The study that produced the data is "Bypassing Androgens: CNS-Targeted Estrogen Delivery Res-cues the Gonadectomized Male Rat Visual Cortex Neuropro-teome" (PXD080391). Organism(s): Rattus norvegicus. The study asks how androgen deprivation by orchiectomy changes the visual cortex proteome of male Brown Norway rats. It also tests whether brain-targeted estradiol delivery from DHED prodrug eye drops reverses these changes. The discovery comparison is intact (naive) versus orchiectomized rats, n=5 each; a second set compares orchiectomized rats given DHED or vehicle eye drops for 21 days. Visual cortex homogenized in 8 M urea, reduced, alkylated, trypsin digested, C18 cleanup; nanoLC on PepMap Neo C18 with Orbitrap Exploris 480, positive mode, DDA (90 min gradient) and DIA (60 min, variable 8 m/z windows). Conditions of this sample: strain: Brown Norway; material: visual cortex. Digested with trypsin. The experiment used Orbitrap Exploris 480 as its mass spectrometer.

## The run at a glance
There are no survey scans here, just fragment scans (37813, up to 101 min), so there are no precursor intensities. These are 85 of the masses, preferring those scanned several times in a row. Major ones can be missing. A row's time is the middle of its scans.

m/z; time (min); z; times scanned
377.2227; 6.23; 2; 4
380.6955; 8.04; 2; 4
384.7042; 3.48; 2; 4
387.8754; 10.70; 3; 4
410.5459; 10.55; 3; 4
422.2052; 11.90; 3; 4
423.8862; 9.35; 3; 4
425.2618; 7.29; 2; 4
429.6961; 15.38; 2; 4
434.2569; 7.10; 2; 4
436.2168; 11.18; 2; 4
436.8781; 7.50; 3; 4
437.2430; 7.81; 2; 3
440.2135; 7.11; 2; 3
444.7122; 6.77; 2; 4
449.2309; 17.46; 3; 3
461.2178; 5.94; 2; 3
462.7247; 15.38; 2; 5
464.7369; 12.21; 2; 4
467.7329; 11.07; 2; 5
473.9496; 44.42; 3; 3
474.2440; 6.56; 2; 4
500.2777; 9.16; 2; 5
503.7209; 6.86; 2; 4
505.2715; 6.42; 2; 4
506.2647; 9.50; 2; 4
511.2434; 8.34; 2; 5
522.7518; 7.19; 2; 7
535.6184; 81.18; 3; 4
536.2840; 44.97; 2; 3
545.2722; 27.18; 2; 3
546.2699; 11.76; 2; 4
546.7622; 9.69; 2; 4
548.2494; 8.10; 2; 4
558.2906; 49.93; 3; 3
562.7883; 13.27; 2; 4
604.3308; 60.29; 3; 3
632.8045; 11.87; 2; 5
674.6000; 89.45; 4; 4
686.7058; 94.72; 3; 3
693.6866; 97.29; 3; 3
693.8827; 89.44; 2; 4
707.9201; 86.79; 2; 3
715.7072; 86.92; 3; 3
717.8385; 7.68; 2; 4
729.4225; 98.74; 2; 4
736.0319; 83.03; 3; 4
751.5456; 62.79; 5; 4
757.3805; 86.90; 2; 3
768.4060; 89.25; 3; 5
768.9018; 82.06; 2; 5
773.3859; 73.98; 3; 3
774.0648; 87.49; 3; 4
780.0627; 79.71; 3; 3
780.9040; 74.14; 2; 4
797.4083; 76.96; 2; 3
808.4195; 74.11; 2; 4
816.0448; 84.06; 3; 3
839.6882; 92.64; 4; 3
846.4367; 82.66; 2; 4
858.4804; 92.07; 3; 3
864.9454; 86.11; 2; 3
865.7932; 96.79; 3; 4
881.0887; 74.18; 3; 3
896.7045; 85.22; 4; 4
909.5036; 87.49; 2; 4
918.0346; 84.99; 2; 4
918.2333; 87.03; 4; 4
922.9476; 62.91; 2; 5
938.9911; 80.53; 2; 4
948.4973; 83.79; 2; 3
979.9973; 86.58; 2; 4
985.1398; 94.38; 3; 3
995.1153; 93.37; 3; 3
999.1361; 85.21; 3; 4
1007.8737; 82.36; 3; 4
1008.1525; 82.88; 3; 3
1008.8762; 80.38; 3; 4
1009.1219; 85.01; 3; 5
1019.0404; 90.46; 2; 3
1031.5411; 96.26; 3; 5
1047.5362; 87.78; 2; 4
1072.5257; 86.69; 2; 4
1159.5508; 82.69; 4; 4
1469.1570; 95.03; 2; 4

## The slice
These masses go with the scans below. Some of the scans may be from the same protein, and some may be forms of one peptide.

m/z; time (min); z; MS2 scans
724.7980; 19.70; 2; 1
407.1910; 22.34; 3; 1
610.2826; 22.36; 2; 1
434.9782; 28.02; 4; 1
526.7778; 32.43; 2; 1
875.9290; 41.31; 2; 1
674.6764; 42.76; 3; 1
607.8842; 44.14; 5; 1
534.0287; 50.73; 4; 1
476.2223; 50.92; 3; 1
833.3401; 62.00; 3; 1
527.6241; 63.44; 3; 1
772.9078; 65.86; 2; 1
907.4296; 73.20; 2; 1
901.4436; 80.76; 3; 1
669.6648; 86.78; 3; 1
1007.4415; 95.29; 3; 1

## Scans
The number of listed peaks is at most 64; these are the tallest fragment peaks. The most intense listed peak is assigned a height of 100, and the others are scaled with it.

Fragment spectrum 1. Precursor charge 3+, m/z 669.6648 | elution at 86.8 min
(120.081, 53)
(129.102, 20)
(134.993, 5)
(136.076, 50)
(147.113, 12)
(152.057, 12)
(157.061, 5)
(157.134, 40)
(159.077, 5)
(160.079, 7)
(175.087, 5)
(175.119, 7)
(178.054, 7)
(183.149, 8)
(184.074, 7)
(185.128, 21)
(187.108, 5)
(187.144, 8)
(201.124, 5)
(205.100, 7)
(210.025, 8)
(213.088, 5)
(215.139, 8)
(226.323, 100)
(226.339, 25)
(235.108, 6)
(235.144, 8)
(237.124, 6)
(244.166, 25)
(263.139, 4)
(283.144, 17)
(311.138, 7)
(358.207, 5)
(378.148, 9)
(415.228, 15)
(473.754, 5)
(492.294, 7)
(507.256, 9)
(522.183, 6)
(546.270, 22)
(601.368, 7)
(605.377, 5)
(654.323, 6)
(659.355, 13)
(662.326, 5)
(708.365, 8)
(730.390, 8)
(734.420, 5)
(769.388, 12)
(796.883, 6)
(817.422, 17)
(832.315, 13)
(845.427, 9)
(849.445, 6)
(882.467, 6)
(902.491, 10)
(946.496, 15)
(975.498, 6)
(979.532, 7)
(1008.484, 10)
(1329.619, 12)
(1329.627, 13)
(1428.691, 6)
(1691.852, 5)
Peaks accounted for: 175.119 is y1; 492.294 is y4; 605.377 is y5; 734.420 is y6; 849.445 is y7; 946.496 is y8; 473.754 is y8(2+); 215.139 is b2; 187.144 is a2; 120.081 is Imm-F
Proposed sequence: TIVC[+57.0215]QESELPDELLFGR with an M+1 precursor
ID confidence: probable
Further peaks fit a co-eluting peptide: YFDSFGDLSSASAIMGNPK (3+), giving 147.113 is y1; 244.166 is y2; 311.138 is b2; 358.207 is y3; 415.228 is y4; 546.270 is y5; 659.355 is y6; 730.390 is y7; 817.422 is y8; 832.315 is b7; 975.498 is y10

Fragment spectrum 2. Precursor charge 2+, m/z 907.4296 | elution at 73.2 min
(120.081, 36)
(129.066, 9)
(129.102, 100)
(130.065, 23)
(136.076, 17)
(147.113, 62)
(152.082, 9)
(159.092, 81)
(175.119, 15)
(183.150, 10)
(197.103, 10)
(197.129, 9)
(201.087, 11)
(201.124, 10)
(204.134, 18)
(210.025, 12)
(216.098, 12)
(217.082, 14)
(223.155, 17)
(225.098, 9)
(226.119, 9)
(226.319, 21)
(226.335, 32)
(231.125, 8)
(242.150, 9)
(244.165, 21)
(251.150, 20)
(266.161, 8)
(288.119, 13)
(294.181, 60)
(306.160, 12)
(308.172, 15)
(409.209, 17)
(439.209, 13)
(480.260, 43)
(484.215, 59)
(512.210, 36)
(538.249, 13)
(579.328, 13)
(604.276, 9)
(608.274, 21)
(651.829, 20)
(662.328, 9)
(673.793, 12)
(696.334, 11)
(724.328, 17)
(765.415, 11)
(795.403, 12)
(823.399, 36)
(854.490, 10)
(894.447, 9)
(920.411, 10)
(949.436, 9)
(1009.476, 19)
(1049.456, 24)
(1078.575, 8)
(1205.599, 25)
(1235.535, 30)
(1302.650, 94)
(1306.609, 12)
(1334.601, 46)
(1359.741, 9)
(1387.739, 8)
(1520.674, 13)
Peaks accounted for: 147.113 is y1; 294.181 is y2; 480.260 is y3; 579.328 is y4; 765.415 is y5; 894.447 is y6; 1009.476 is y7; 1205.599 is y9; 1302.650 is y10; 651.829 is y10(2+); 217.082 is b2; 288.119 is b3; 512.210 is b5; 920.411 is b9; 1049.456 is b10; 1235.535 is b11; 1334.601 is b12; 1520.674 is b13; 129.102 is y1-H2O; 484.215 is a5; 1306.609 is a12; 197.103 is internal SH-CO; 197.129 is internal PV; 201.087 is internal EA; 225.098 is internal SH; 409.209 is internal PPVD; 538.249 is internal PPVDE; 724.328 is internal PPVDEW; 120.081 is Imm-F; 159.092 is Imm-W
Proposed sequence: SEASHPPVDEWVWFK
ID confidence: secure

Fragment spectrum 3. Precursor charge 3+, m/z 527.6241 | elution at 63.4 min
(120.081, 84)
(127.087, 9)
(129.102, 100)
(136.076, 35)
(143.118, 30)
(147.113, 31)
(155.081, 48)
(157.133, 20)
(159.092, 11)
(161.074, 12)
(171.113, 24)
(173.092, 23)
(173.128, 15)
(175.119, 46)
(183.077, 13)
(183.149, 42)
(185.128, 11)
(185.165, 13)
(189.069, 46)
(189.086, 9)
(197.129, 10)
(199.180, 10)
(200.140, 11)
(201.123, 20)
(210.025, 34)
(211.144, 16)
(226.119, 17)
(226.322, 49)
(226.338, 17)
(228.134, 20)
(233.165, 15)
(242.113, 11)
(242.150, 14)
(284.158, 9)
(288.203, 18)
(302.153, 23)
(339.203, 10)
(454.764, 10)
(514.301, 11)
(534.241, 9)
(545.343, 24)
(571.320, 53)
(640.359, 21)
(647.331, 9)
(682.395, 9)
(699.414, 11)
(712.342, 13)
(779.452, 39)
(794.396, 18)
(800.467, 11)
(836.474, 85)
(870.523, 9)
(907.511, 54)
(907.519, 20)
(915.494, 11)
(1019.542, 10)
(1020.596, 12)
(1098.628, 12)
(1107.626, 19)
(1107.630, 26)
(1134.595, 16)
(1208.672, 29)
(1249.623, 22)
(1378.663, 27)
Peaks accounted for: 175.119 is y1; 545.343 is y5; 682.395 is y6; 779.452 is y7; 836.474 is y8; 907.511 is y9; 1020.596 is y10; 1107.626 is y11; 1208.672 is y12; 640.359 is y13(2+); 189.069 is b2; 302.153 is b3; 161.074 is a2; 226.119 is internal AGP; 242.150 is internal GLA; 339.203 is internal LAGP
Proposed sequence: MGLATSLAGPHSILGR
ID confidence: secure

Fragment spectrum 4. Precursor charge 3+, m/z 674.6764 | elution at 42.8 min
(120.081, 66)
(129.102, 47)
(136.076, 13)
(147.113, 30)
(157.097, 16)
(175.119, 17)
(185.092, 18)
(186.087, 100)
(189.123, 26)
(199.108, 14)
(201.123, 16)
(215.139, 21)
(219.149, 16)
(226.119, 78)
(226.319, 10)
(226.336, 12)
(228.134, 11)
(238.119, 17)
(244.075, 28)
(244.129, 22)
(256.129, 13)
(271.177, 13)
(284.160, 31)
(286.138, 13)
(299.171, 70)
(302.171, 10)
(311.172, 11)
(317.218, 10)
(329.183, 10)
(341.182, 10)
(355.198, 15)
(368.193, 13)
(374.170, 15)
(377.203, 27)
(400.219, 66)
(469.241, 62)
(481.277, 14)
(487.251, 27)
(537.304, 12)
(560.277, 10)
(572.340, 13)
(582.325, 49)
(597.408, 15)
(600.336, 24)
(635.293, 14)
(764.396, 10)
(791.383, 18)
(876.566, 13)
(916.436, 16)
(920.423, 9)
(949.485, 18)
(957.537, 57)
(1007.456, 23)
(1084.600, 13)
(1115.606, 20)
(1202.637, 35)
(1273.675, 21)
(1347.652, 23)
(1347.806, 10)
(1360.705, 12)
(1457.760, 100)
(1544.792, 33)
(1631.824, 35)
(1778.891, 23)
Peaks accounted for: 147.113 is y1; 317.218 is y3; 957.537 is y9; 1115.606 is y11; 1202.637 is y12; 1273.675 is y13; 1360.705 is y14; 1457.760 is y15; 1544.792 is y16; 1631.824 is y17; 1778.891 is y18; 244.129 is b3; 129.102 is y1-H2O; 600.336 is y6-H2O; 226.119 is b3-H2O; 238.119 is internal PSA-H2O; 256.129 is internal PSA; 469.241 is internal PNKE; 120.081 is Imm-F
Proposed sequence: GSVFSSPSASGTPNKETAGLK
ID confidence: secure

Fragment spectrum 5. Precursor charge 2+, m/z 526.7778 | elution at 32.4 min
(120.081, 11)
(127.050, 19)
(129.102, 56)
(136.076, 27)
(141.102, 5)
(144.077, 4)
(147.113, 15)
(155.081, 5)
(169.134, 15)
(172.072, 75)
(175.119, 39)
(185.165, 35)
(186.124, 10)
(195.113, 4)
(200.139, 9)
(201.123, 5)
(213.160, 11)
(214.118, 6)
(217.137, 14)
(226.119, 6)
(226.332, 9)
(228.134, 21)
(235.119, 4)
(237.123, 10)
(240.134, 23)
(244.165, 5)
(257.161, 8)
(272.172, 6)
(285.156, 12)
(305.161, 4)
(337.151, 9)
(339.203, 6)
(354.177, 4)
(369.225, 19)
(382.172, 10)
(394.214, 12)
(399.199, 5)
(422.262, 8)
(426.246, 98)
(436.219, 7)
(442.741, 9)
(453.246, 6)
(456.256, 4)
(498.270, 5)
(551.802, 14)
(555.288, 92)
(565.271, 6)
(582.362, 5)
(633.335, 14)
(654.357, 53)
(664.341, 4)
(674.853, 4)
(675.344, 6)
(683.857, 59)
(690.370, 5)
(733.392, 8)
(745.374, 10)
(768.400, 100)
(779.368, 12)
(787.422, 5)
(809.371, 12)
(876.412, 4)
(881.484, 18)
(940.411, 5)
Peaks accounted for: 175.119 is y1; 272.172 is y2; 369.225 is y3; 426.246 is y4; 555.288 is y5; 654.357 is y6; 768.400 is y7; 881.484 is y8; 172.072 is b2; 285.156 is b3; 399.199 is b4; 498.270 is b5; 382.172 is b4-NH3; 144.077 is a2; 257.161 is a3; 155.081 is internal GP; 186.124 is internal NV-CO; 195.113 is internal PP; 200.139 is internal NI-CO; 214.118 is internal NV; 228.134 is internal NI
Proposed sequence: GNINVEGPPR
ID confidence: secure

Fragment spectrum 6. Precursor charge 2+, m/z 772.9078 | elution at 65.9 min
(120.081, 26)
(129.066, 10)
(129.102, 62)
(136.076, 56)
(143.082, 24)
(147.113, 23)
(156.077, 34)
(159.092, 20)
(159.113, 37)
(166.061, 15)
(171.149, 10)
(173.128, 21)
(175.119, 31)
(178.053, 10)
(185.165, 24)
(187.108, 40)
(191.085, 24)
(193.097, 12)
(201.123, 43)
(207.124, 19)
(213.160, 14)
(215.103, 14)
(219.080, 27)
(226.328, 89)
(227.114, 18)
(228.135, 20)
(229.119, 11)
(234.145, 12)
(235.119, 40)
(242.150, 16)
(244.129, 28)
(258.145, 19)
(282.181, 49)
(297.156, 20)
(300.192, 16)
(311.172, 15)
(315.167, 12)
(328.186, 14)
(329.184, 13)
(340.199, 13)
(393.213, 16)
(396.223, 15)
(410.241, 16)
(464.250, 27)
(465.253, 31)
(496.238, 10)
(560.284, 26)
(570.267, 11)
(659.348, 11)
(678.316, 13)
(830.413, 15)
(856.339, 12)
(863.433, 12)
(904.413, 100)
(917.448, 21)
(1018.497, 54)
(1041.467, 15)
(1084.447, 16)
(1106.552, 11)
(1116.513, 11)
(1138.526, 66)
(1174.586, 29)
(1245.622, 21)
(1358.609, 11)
Peaks accounted for: no ion series assigned
Proposed sequence: unidentified
Seems to contain ions of: SVGYPHPEWMWR (2+), giving 175.119 is y1; 187.108 is b2; 244.129 is b3; 678.316 is y4; 904.413 is y6; 1041.467 is y7; 1138.526 is y8; 1358.609 is y10

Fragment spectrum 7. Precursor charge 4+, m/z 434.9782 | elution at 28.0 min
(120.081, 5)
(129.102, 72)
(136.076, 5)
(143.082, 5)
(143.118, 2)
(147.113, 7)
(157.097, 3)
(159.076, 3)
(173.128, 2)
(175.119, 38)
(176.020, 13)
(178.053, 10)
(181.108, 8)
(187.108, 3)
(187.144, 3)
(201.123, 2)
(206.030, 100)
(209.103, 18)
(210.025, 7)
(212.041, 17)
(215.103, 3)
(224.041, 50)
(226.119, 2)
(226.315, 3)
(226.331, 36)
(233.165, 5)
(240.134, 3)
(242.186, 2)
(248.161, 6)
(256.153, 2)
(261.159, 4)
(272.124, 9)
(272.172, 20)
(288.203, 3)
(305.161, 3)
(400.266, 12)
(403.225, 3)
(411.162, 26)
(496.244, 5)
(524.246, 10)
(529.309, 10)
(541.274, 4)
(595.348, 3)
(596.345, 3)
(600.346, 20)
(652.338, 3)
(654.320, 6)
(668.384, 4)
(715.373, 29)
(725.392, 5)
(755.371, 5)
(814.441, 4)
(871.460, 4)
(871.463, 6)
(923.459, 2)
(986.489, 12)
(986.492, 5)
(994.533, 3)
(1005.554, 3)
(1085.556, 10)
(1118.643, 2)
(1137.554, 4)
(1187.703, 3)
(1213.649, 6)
Peaks accounted for: no ion series assigned
Proposed sequence: no confident match

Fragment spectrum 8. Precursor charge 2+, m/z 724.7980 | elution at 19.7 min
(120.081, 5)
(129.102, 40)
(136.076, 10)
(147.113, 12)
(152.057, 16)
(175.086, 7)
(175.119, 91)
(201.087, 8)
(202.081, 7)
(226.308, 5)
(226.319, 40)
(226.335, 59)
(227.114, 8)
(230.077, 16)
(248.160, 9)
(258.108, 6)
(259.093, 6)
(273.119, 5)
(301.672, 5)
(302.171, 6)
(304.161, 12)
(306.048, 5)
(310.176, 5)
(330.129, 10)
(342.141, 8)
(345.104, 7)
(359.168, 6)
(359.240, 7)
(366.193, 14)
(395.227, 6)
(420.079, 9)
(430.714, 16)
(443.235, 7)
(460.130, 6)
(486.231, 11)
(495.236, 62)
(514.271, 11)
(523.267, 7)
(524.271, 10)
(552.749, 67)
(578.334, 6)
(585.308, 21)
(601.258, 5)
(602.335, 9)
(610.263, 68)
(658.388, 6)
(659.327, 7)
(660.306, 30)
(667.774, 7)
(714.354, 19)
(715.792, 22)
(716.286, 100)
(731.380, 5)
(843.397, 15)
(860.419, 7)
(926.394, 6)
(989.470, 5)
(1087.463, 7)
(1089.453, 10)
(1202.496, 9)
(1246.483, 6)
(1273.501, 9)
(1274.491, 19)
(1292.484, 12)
Peaks accounted for: 175.119 is y1; 304.161 is y2; 602.335 is y5; 731.380 is y6; 366.193 is y6(2+); 860.419 is y7; 430.714 is y7(2+); 989.470 is y8; 495.236 is y8(2+); 552.749 is y9(2+); 610.263 is y10(2+); 667.774 is y11(2+); 230.077 is b2; 345.104 is b3; 460.130 is b4; 443.235 is y3-NH3; 514.271 is y4-NH3; 585.308 is y5-NH3; 714.354 is y6-NH3; 843.397 is y7-NH3; 486.231 is y8-H2O(2+); 1087.463 is y9-NH3; 1202.496 is y10-NH3; 601.258 is y10-H2O(2+); 202.081 is a2; 715.792 is parent-H2O(2+); 716.286 is parent-NH3(2+); 201.087 is internal EA; 259.093 is internal EE; 330.129 is internal EEA
Proposed sequence: NDDDEEEAARER
ID confidence: secure

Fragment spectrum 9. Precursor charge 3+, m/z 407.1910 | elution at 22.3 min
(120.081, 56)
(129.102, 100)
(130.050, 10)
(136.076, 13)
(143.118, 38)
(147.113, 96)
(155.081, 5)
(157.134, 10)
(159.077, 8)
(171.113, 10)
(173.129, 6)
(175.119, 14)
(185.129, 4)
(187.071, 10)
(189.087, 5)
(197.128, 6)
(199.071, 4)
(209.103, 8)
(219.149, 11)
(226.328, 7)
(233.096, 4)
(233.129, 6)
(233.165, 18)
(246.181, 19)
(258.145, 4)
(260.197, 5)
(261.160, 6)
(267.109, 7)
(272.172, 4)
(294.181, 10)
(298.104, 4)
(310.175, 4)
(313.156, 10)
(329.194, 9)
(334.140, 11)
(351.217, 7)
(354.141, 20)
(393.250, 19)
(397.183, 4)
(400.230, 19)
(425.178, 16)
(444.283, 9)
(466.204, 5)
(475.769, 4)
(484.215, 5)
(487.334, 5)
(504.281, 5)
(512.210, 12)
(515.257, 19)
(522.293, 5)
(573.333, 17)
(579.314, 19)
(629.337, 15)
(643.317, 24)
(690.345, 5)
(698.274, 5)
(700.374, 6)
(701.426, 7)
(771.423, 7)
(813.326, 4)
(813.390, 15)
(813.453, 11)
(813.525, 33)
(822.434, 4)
Peaks accounted for: 147.113 is y1; 246.181 is y2; 393.250 is y3; 197.128 is y3(2+); 522.293 is y4; 579.314 is y5; 354.141 is b3; 425.178 is b4; 512.210 is b5; 698.274 is b7; 129.102 is y1-H2O; 504.281 is y4-H2O; 690.345 is y6-H2O; 199.071 is b2-H2O; 189.087 is a2; 397.183 is a4; 484.215 is a5; 334.140 is internal GEF; 120.081 is Imm-F
Proposed sequence: SEHASEGEFVK
ID confidence: secure

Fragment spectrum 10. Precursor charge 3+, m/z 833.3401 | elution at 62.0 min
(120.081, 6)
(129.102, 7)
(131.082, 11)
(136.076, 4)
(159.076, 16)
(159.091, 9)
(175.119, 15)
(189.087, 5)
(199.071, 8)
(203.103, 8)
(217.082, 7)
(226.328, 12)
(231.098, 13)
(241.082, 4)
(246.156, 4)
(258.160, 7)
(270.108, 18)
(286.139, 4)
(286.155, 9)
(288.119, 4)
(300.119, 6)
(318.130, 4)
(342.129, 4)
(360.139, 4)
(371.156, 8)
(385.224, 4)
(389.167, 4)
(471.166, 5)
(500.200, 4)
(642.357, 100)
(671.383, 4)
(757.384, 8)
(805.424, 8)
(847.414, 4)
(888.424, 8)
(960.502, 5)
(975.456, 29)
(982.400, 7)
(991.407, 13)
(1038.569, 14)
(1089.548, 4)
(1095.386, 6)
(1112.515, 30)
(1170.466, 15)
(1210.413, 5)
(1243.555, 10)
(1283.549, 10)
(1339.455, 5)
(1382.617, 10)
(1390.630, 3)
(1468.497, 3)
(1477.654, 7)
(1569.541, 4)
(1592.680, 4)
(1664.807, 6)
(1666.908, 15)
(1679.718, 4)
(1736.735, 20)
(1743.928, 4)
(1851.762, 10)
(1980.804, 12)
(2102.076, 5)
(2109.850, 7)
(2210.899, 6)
Peaks accounted for: no ion series assigned
Proposed sequence: no reliable match
Seems to contain ions of: VGELTQEANALAAGHPAQAPAINTR (3+), giving 175.119 is y1; 286.139 is b3; 671.383 is y6; 1038.569 is y10; 1743.928 is y18; 2102.076 is y21

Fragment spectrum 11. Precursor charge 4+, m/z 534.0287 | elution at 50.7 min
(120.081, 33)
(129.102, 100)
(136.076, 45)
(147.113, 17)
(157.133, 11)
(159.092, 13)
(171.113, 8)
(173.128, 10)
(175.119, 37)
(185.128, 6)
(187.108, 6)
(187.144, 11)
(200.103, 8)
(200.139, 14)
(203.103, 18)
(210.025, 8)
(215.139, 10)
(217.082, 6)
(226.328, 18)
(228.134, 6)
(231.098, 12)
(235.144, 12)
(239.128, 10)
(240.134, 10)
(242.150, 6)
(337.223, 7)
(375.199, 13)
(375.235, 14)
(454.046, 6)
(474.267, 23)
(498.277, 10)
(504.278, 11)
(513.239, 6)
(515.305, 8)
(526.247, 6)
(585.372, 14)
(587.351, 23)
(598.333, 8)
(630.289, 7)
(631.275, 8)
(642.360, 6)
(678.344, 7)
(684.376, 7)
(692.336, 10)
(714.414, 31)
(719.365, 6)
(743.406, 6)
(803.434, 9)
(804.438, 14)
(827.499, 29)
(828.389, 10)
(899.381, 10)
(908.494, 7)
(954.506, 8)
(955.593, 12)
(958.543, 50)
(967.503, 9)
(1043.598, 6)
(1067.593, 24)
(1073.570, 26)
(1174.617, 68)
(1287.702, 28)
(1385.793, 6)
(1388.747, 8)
Peaks accounted for: 175.119 is y1; 515.305 is y4; 958.543 is y9; 1073.570 is y10; 1174.617 is y11; 1287.702 is y12; 1388.747 is y13; 743.406 is y14(2+); 498.277 is y4-NH3; 684.376 is y6-NH3; 240.134 is b2-NH3; 120.081 is b2-H2O(2+); 630.289 is b5-H2O; 631.275 is b5-NH3; 828.389 is b7-H2O
Proposed sequence: QKEFDPTITDGSLSVPSRR
ID confidence: probable

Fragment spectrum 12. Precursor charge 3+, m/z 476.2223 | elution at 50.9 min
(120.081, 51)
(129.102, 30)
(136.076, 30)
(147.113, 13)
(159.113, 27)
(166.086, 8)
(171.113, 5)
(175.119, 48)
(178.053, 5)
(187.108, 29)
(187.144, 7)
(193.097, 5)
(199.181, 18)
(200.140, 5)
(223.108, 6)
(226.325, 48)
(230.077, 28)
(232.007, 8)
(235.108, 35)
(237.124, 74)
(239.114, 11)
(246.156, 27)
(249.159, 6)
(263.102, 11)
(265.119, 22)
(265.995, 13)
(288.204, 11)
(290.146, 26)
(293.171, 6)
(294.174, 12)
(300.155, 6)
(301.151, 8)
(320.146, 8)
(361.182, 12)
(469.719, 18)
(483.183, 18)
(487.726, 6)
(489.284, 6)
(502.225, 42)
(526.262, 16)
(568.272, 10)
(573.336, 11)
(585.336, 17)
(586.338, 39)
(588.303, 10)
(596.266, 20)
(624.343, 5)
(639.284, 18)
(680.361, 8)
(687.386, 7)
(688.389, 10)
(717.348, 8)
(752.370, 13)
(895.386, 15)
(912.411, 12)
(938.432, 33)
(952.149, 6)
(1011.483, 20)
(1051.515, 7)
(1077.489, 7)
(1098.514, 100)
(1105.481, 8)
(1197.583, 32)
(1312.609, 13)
Peaks accounted for: 175.119 is y1; 680.361 is y4; 912.411 is y6; 1011.483 is y7; 1098.514 is y8; 1197.583 is y9; 1312.609 is y10; 230.077 is b3; 895.386 is y6-NH3; 136.076 is Imm-Y
Proposed sequence: GGDVSVCEWYRR
ID confidence: secure

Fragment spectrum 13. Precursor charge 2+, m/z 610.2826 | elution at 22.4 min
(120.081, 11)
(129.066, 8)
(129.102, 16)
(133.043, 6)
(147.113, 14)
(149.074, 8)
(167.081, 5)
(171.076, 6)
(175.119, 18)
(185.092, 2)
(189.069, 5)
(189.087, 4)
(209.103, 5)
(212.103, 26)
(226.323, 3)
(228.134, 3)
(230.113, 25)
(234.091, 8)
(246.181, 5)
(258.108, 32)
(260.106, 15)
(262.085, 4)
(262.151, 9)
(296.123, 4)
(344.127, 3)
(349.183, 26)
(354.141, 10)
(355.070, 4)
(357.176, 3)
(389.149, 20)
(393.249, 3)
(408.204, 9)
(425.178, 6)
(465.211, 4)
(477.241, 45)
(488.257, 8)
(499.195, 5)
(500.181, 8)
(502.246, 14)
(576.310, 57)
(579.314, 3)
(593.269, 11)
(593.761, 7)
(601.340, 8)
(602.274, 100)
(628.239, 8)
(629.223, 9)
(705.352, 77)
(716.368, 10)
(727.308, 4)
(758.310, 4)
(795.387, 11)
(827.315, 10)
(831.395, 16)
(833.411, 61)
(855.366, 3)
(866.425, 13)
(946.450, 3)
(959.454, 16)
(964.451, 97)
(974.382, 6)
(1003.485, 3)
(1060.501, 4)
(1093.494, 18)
The same neutral mass as scan 9, at another charge and at about the same time. The peaks in common include that scan's b3, b4, y1, y2, y3 and y5.
Peaks accounted for: 147.113 is y1; 246.181 is y2; 393.249 is y3; 579.314 is y5; 795.387 is y7; 866.425 is y8; 1003.485 is y9; 502.246 is y9(2+); 354.141 is b3; 425.178 is b4; 827.315 is b8; 974.382 is b9; 129.102 is y1-H2O; 189.087 is a2; 120.081 is Imm-F
Proposed sequence: SEHASEGEFVK
ID confidence: probable
Further peaks fit a co-eluting peptide: QEMQEVQSSR (2+), giving 175.119 is y1; 258.108 is b2; 262.151 is y2; 349.183 is y3; 389.149 is b3; 477.241 is y4; 576.310 is y5; 705.352 is y6; 833.411 is y7; 964.451 is y8; 1093.494 is y9

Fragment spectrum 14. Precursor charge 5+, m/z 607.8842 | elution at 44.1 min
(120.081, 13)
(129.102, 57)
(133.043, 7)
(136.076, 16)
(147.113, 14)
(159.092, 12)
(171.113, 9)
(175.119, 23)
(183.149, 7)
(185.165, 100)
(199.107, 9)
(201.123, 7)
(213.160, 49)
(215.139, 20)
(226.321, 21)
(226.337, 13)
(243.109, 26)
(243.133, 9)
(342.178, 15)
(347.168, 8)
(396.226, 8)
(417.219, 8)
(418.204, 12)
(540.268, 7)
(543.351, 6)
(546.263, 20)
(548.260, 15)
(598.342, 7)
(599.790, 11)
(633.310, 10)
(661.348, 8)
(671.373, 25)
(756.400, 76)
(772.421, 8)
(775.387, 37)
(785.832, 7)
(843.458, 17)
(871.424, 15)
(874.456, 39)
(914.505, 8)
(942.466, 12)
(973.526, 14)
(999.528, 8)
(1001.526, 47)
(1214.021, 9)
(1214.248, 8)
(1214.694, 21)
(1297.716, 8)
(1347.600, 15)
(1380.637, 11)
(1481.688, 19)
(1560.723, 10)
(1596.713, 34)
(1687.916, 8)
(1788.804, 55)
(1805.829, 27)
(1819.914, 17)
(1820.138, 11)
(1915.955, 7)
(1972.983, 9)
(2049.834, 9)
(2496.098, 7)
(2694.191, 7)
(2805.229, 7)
Peaks accounted for: 175.119 is y1; 347.168 is y3; 418.204 is y4; 546.263 is y5; 756.400 is y7; 871.424 is y8; 999.528 is y9; 1560.723 is y14; 2496.098 is y22; 2694.191 is y24; 213.160 is b2; 2805.229 is y25-H2O; 185.165 is a2; 133.043 is Imm-C(cam); 159.092 is Imm-W
Proposed sequence: VLEPTSTHESEHQSGAWC[+57.0215]KDPLQAGDR
ID confidence: probable
Further peaks fit a co-eluting peptide: GGQVVNLMNQR (2+), giving 243.109 is b3; 342.178 is b4; 417.219 is y3; 548.260 is y4; 661.348 is y5; 775.387 is y6; 874.456 is y7; 973.526 is y8

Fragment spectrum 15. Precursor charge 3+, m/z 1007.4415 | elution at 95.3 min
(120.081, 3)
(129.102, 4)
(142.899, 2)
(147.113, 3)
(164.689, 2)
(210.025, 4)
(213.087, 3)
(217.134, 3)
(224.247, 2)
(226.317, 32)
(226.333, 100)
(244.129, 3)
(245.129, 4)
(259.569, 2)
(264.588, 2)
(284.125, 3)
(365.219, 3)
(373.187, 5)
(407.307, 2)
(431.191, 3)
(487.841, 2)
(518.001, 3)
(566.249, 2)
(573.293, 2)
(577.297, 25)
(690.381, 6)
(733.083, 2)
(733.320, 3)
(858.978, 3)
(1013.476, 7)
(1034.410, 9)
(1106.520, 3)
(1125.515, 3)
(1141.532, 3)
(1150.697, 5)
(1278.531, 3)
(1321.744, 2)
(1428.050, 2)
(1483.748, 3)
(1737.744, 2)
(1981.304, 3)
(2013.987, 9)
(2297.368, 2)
Peaks accounted for: 147.113 is y1; 365.219 is y3; 577.297 is y5; 690.381 is y6; 1013.476 is y8; 1141.532 is y9; 573.293 is b5; 733.320 is b6; 1034.410 is b9; 1278.531 is b11; 129.102 is y1-H2O; 284.125 is internal ADP; 373.187 is internal PFQ; 431.191 is internal ADPF; 120.081 is Imm-F
Proposed sequence: TDDKIC[+57.0215]DADPFQMENVQC[+57.0215]YLPDAFK
ID confidence: probable

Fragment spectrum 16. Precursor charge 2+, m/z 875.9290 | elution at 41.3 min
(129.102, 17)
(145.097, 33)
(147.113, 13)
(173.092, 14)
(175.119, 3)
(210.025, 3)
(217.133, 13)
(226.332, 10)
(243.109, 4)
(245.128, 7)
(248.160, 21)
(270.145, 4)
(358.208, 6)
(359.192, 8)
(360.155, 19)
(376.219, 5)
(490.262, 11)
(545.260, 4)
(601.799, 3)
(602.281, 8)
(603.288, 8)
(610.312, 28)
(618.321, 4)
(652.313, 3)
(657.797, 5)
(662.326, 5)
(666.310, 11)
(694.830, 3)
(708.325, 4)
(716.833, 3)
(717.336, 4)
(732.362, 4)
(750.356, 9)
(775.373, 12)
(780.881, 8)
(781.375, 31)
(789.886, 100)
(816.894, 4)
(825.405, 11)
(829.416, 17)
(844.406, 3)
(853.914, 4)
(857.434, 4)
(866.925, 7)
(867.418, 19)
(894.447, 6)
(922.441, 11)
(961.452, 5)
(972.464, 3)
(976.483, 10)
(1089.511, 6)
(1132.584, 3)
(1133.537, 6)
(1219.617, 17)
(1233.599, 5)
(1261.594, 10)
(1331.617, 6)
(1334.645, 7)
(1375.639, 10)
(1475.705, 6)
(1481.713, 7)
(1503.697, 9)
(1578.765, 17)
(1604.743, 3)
Peaks accounted for: 147.113 is y1; 248.160 is y2; 376.219 is y3; 490.262 is y4; 618.321 is y5; 732.362 is y6; 829.416 is y7; 976.483 is y8; 1132.584 is y9; 1219.617 is y10; 610.312 is y10(2+); 1334.645 is y11; 1481.713 is y12; 1578.765 is y13; 789.886 is y13(2+); 825.405 is y14(2+); 173.092 is b2; 270.145 is b3; 775.373 is b7; 922.441 is b8; 1133.537 is b10; 1261.594 is b11; 1375.639 is b12; 1503.697 is b13; 1604.743 is b14; 129.102 is y1-H2O; 358.208 is y3-H2O; 359.192 is y3-NH3; 601.799 is y10-NH3(2+); 780.881 is y13-H2O(2+); 781.375 is y13-NH3(2+); 816.894 is y14-NH3(2+); 145.097 is a2; 894.447 is a8; 1233.599 is a11; 1475.705 is a13; 866.925 is parent-H2O(2+); 867.418 is parent-NH3(2+); 217.133 is internal PF-CO; 243.109 is internal NQ; 245.128 is internal PF; 360.155 is internal PFD; 603.288 is internal PFDSR; 750.356 is internal PFDSRF
Proposed sequence: TAPFDSRFPNQNQTK
ID confidence: secure

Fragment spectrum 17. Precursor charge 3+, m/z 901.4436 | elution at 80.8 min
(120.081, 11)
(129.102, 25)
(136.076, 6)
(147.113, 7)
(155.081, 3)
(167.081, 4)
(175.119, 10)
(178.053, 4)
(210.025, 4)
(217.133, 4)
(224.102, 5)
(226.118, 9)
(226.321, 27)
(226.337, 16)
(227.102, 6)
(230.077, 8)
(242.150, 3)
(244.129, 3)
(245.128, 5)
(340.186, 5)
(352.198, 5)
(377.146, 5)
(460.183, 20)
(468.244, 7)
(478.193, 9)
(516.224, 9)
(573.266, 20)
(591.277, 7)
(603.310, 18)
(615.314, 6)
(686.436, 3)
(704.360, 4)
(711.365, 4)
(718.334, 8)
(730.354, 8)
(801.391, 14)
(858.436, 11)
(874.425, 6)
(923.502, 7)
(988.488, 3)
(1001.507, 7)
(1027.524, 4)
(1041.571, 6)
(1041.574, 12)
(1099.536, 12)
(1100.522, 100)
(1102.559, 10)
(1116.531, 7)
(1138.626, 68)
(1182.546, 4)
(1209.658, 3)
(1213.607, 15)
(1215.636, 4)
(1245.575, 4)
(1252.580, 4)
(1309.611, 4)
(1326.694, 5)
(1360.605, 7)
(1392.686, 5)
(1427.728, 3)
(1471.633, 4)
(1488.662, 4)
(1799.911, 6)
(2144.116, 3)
Peaks accounted for: no ion series assigned
Proposed sequence: not identified

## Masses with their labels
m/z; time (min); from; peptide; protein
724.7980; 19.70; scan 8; NDDDEEEAARER; Cald1
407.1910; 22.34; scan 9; SEHASEGEFVK; Bsg
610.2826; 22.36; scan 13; SEHASEGEFVK; Bsg
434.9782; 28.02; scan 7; unlabelled; -
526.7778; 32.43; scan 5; GNINVEGPPR; Bsg
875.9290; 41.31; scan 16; TAPFDSRFPNQNQTK; Cox6b1
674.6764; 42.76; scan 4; GSVFSSPSASGTPNKETAGLK; Cald1
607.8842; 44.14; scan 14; VLEPTSTHESEHQSGAWC[+57.0215]KDPLQAGDR; Adgrl1
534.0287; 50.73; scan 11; QKEFDPTITDGSLSVPSRR; Cald1
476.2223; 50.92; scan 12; GGDVSVCEWYRR; Cox6b1
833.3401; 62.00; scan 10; unlabelled; -
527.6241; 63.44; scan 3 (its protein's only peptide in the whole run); MGLATSLAGPHSILGR; Sod3 (rests on one peptide)
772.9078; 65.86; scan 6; unlabelled; -
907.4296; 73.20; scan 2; SEASHPPVDEWVWFK; Bsg
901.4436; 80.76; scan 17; unlabelled; -
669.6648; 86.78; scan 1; TIVC[+57.0215]QESELPDELLFGR with an M+1 precursor; Lancl2
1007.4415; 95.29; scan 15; TDDKIC[+57.0215]DADPFQMENVQC[+57.0215]YLPDAFK; Adgrl1

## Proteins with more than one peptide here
- Scans 2, 5, 9 and 13: 3 peptides of Basigin (Bsg, P26453). These scans cover residues 213-222, 229-239 and 244-258 of its 388 residues.
- Scans 4, 8 and 11: 3 peptides of Non-muscle caldesmon (Cald1, Q62736). These scans cover residues 24-35, 112-130 and 457-477 of its 531 residues.
- Scans 12 and 16: 2 peptides of Cytochrome c oxidase subunit 6B1 (Cox6b1, A6JA04). These scans cover residues 14-28 and 48-59 of its 85 residues.
- Scans 14 and 15: 2 peptides of Adhesion G protein-coupled receptor L1 (Adgrl1, O88917). These scans cover residues 66-90 and 147-173 of its 1515 residues.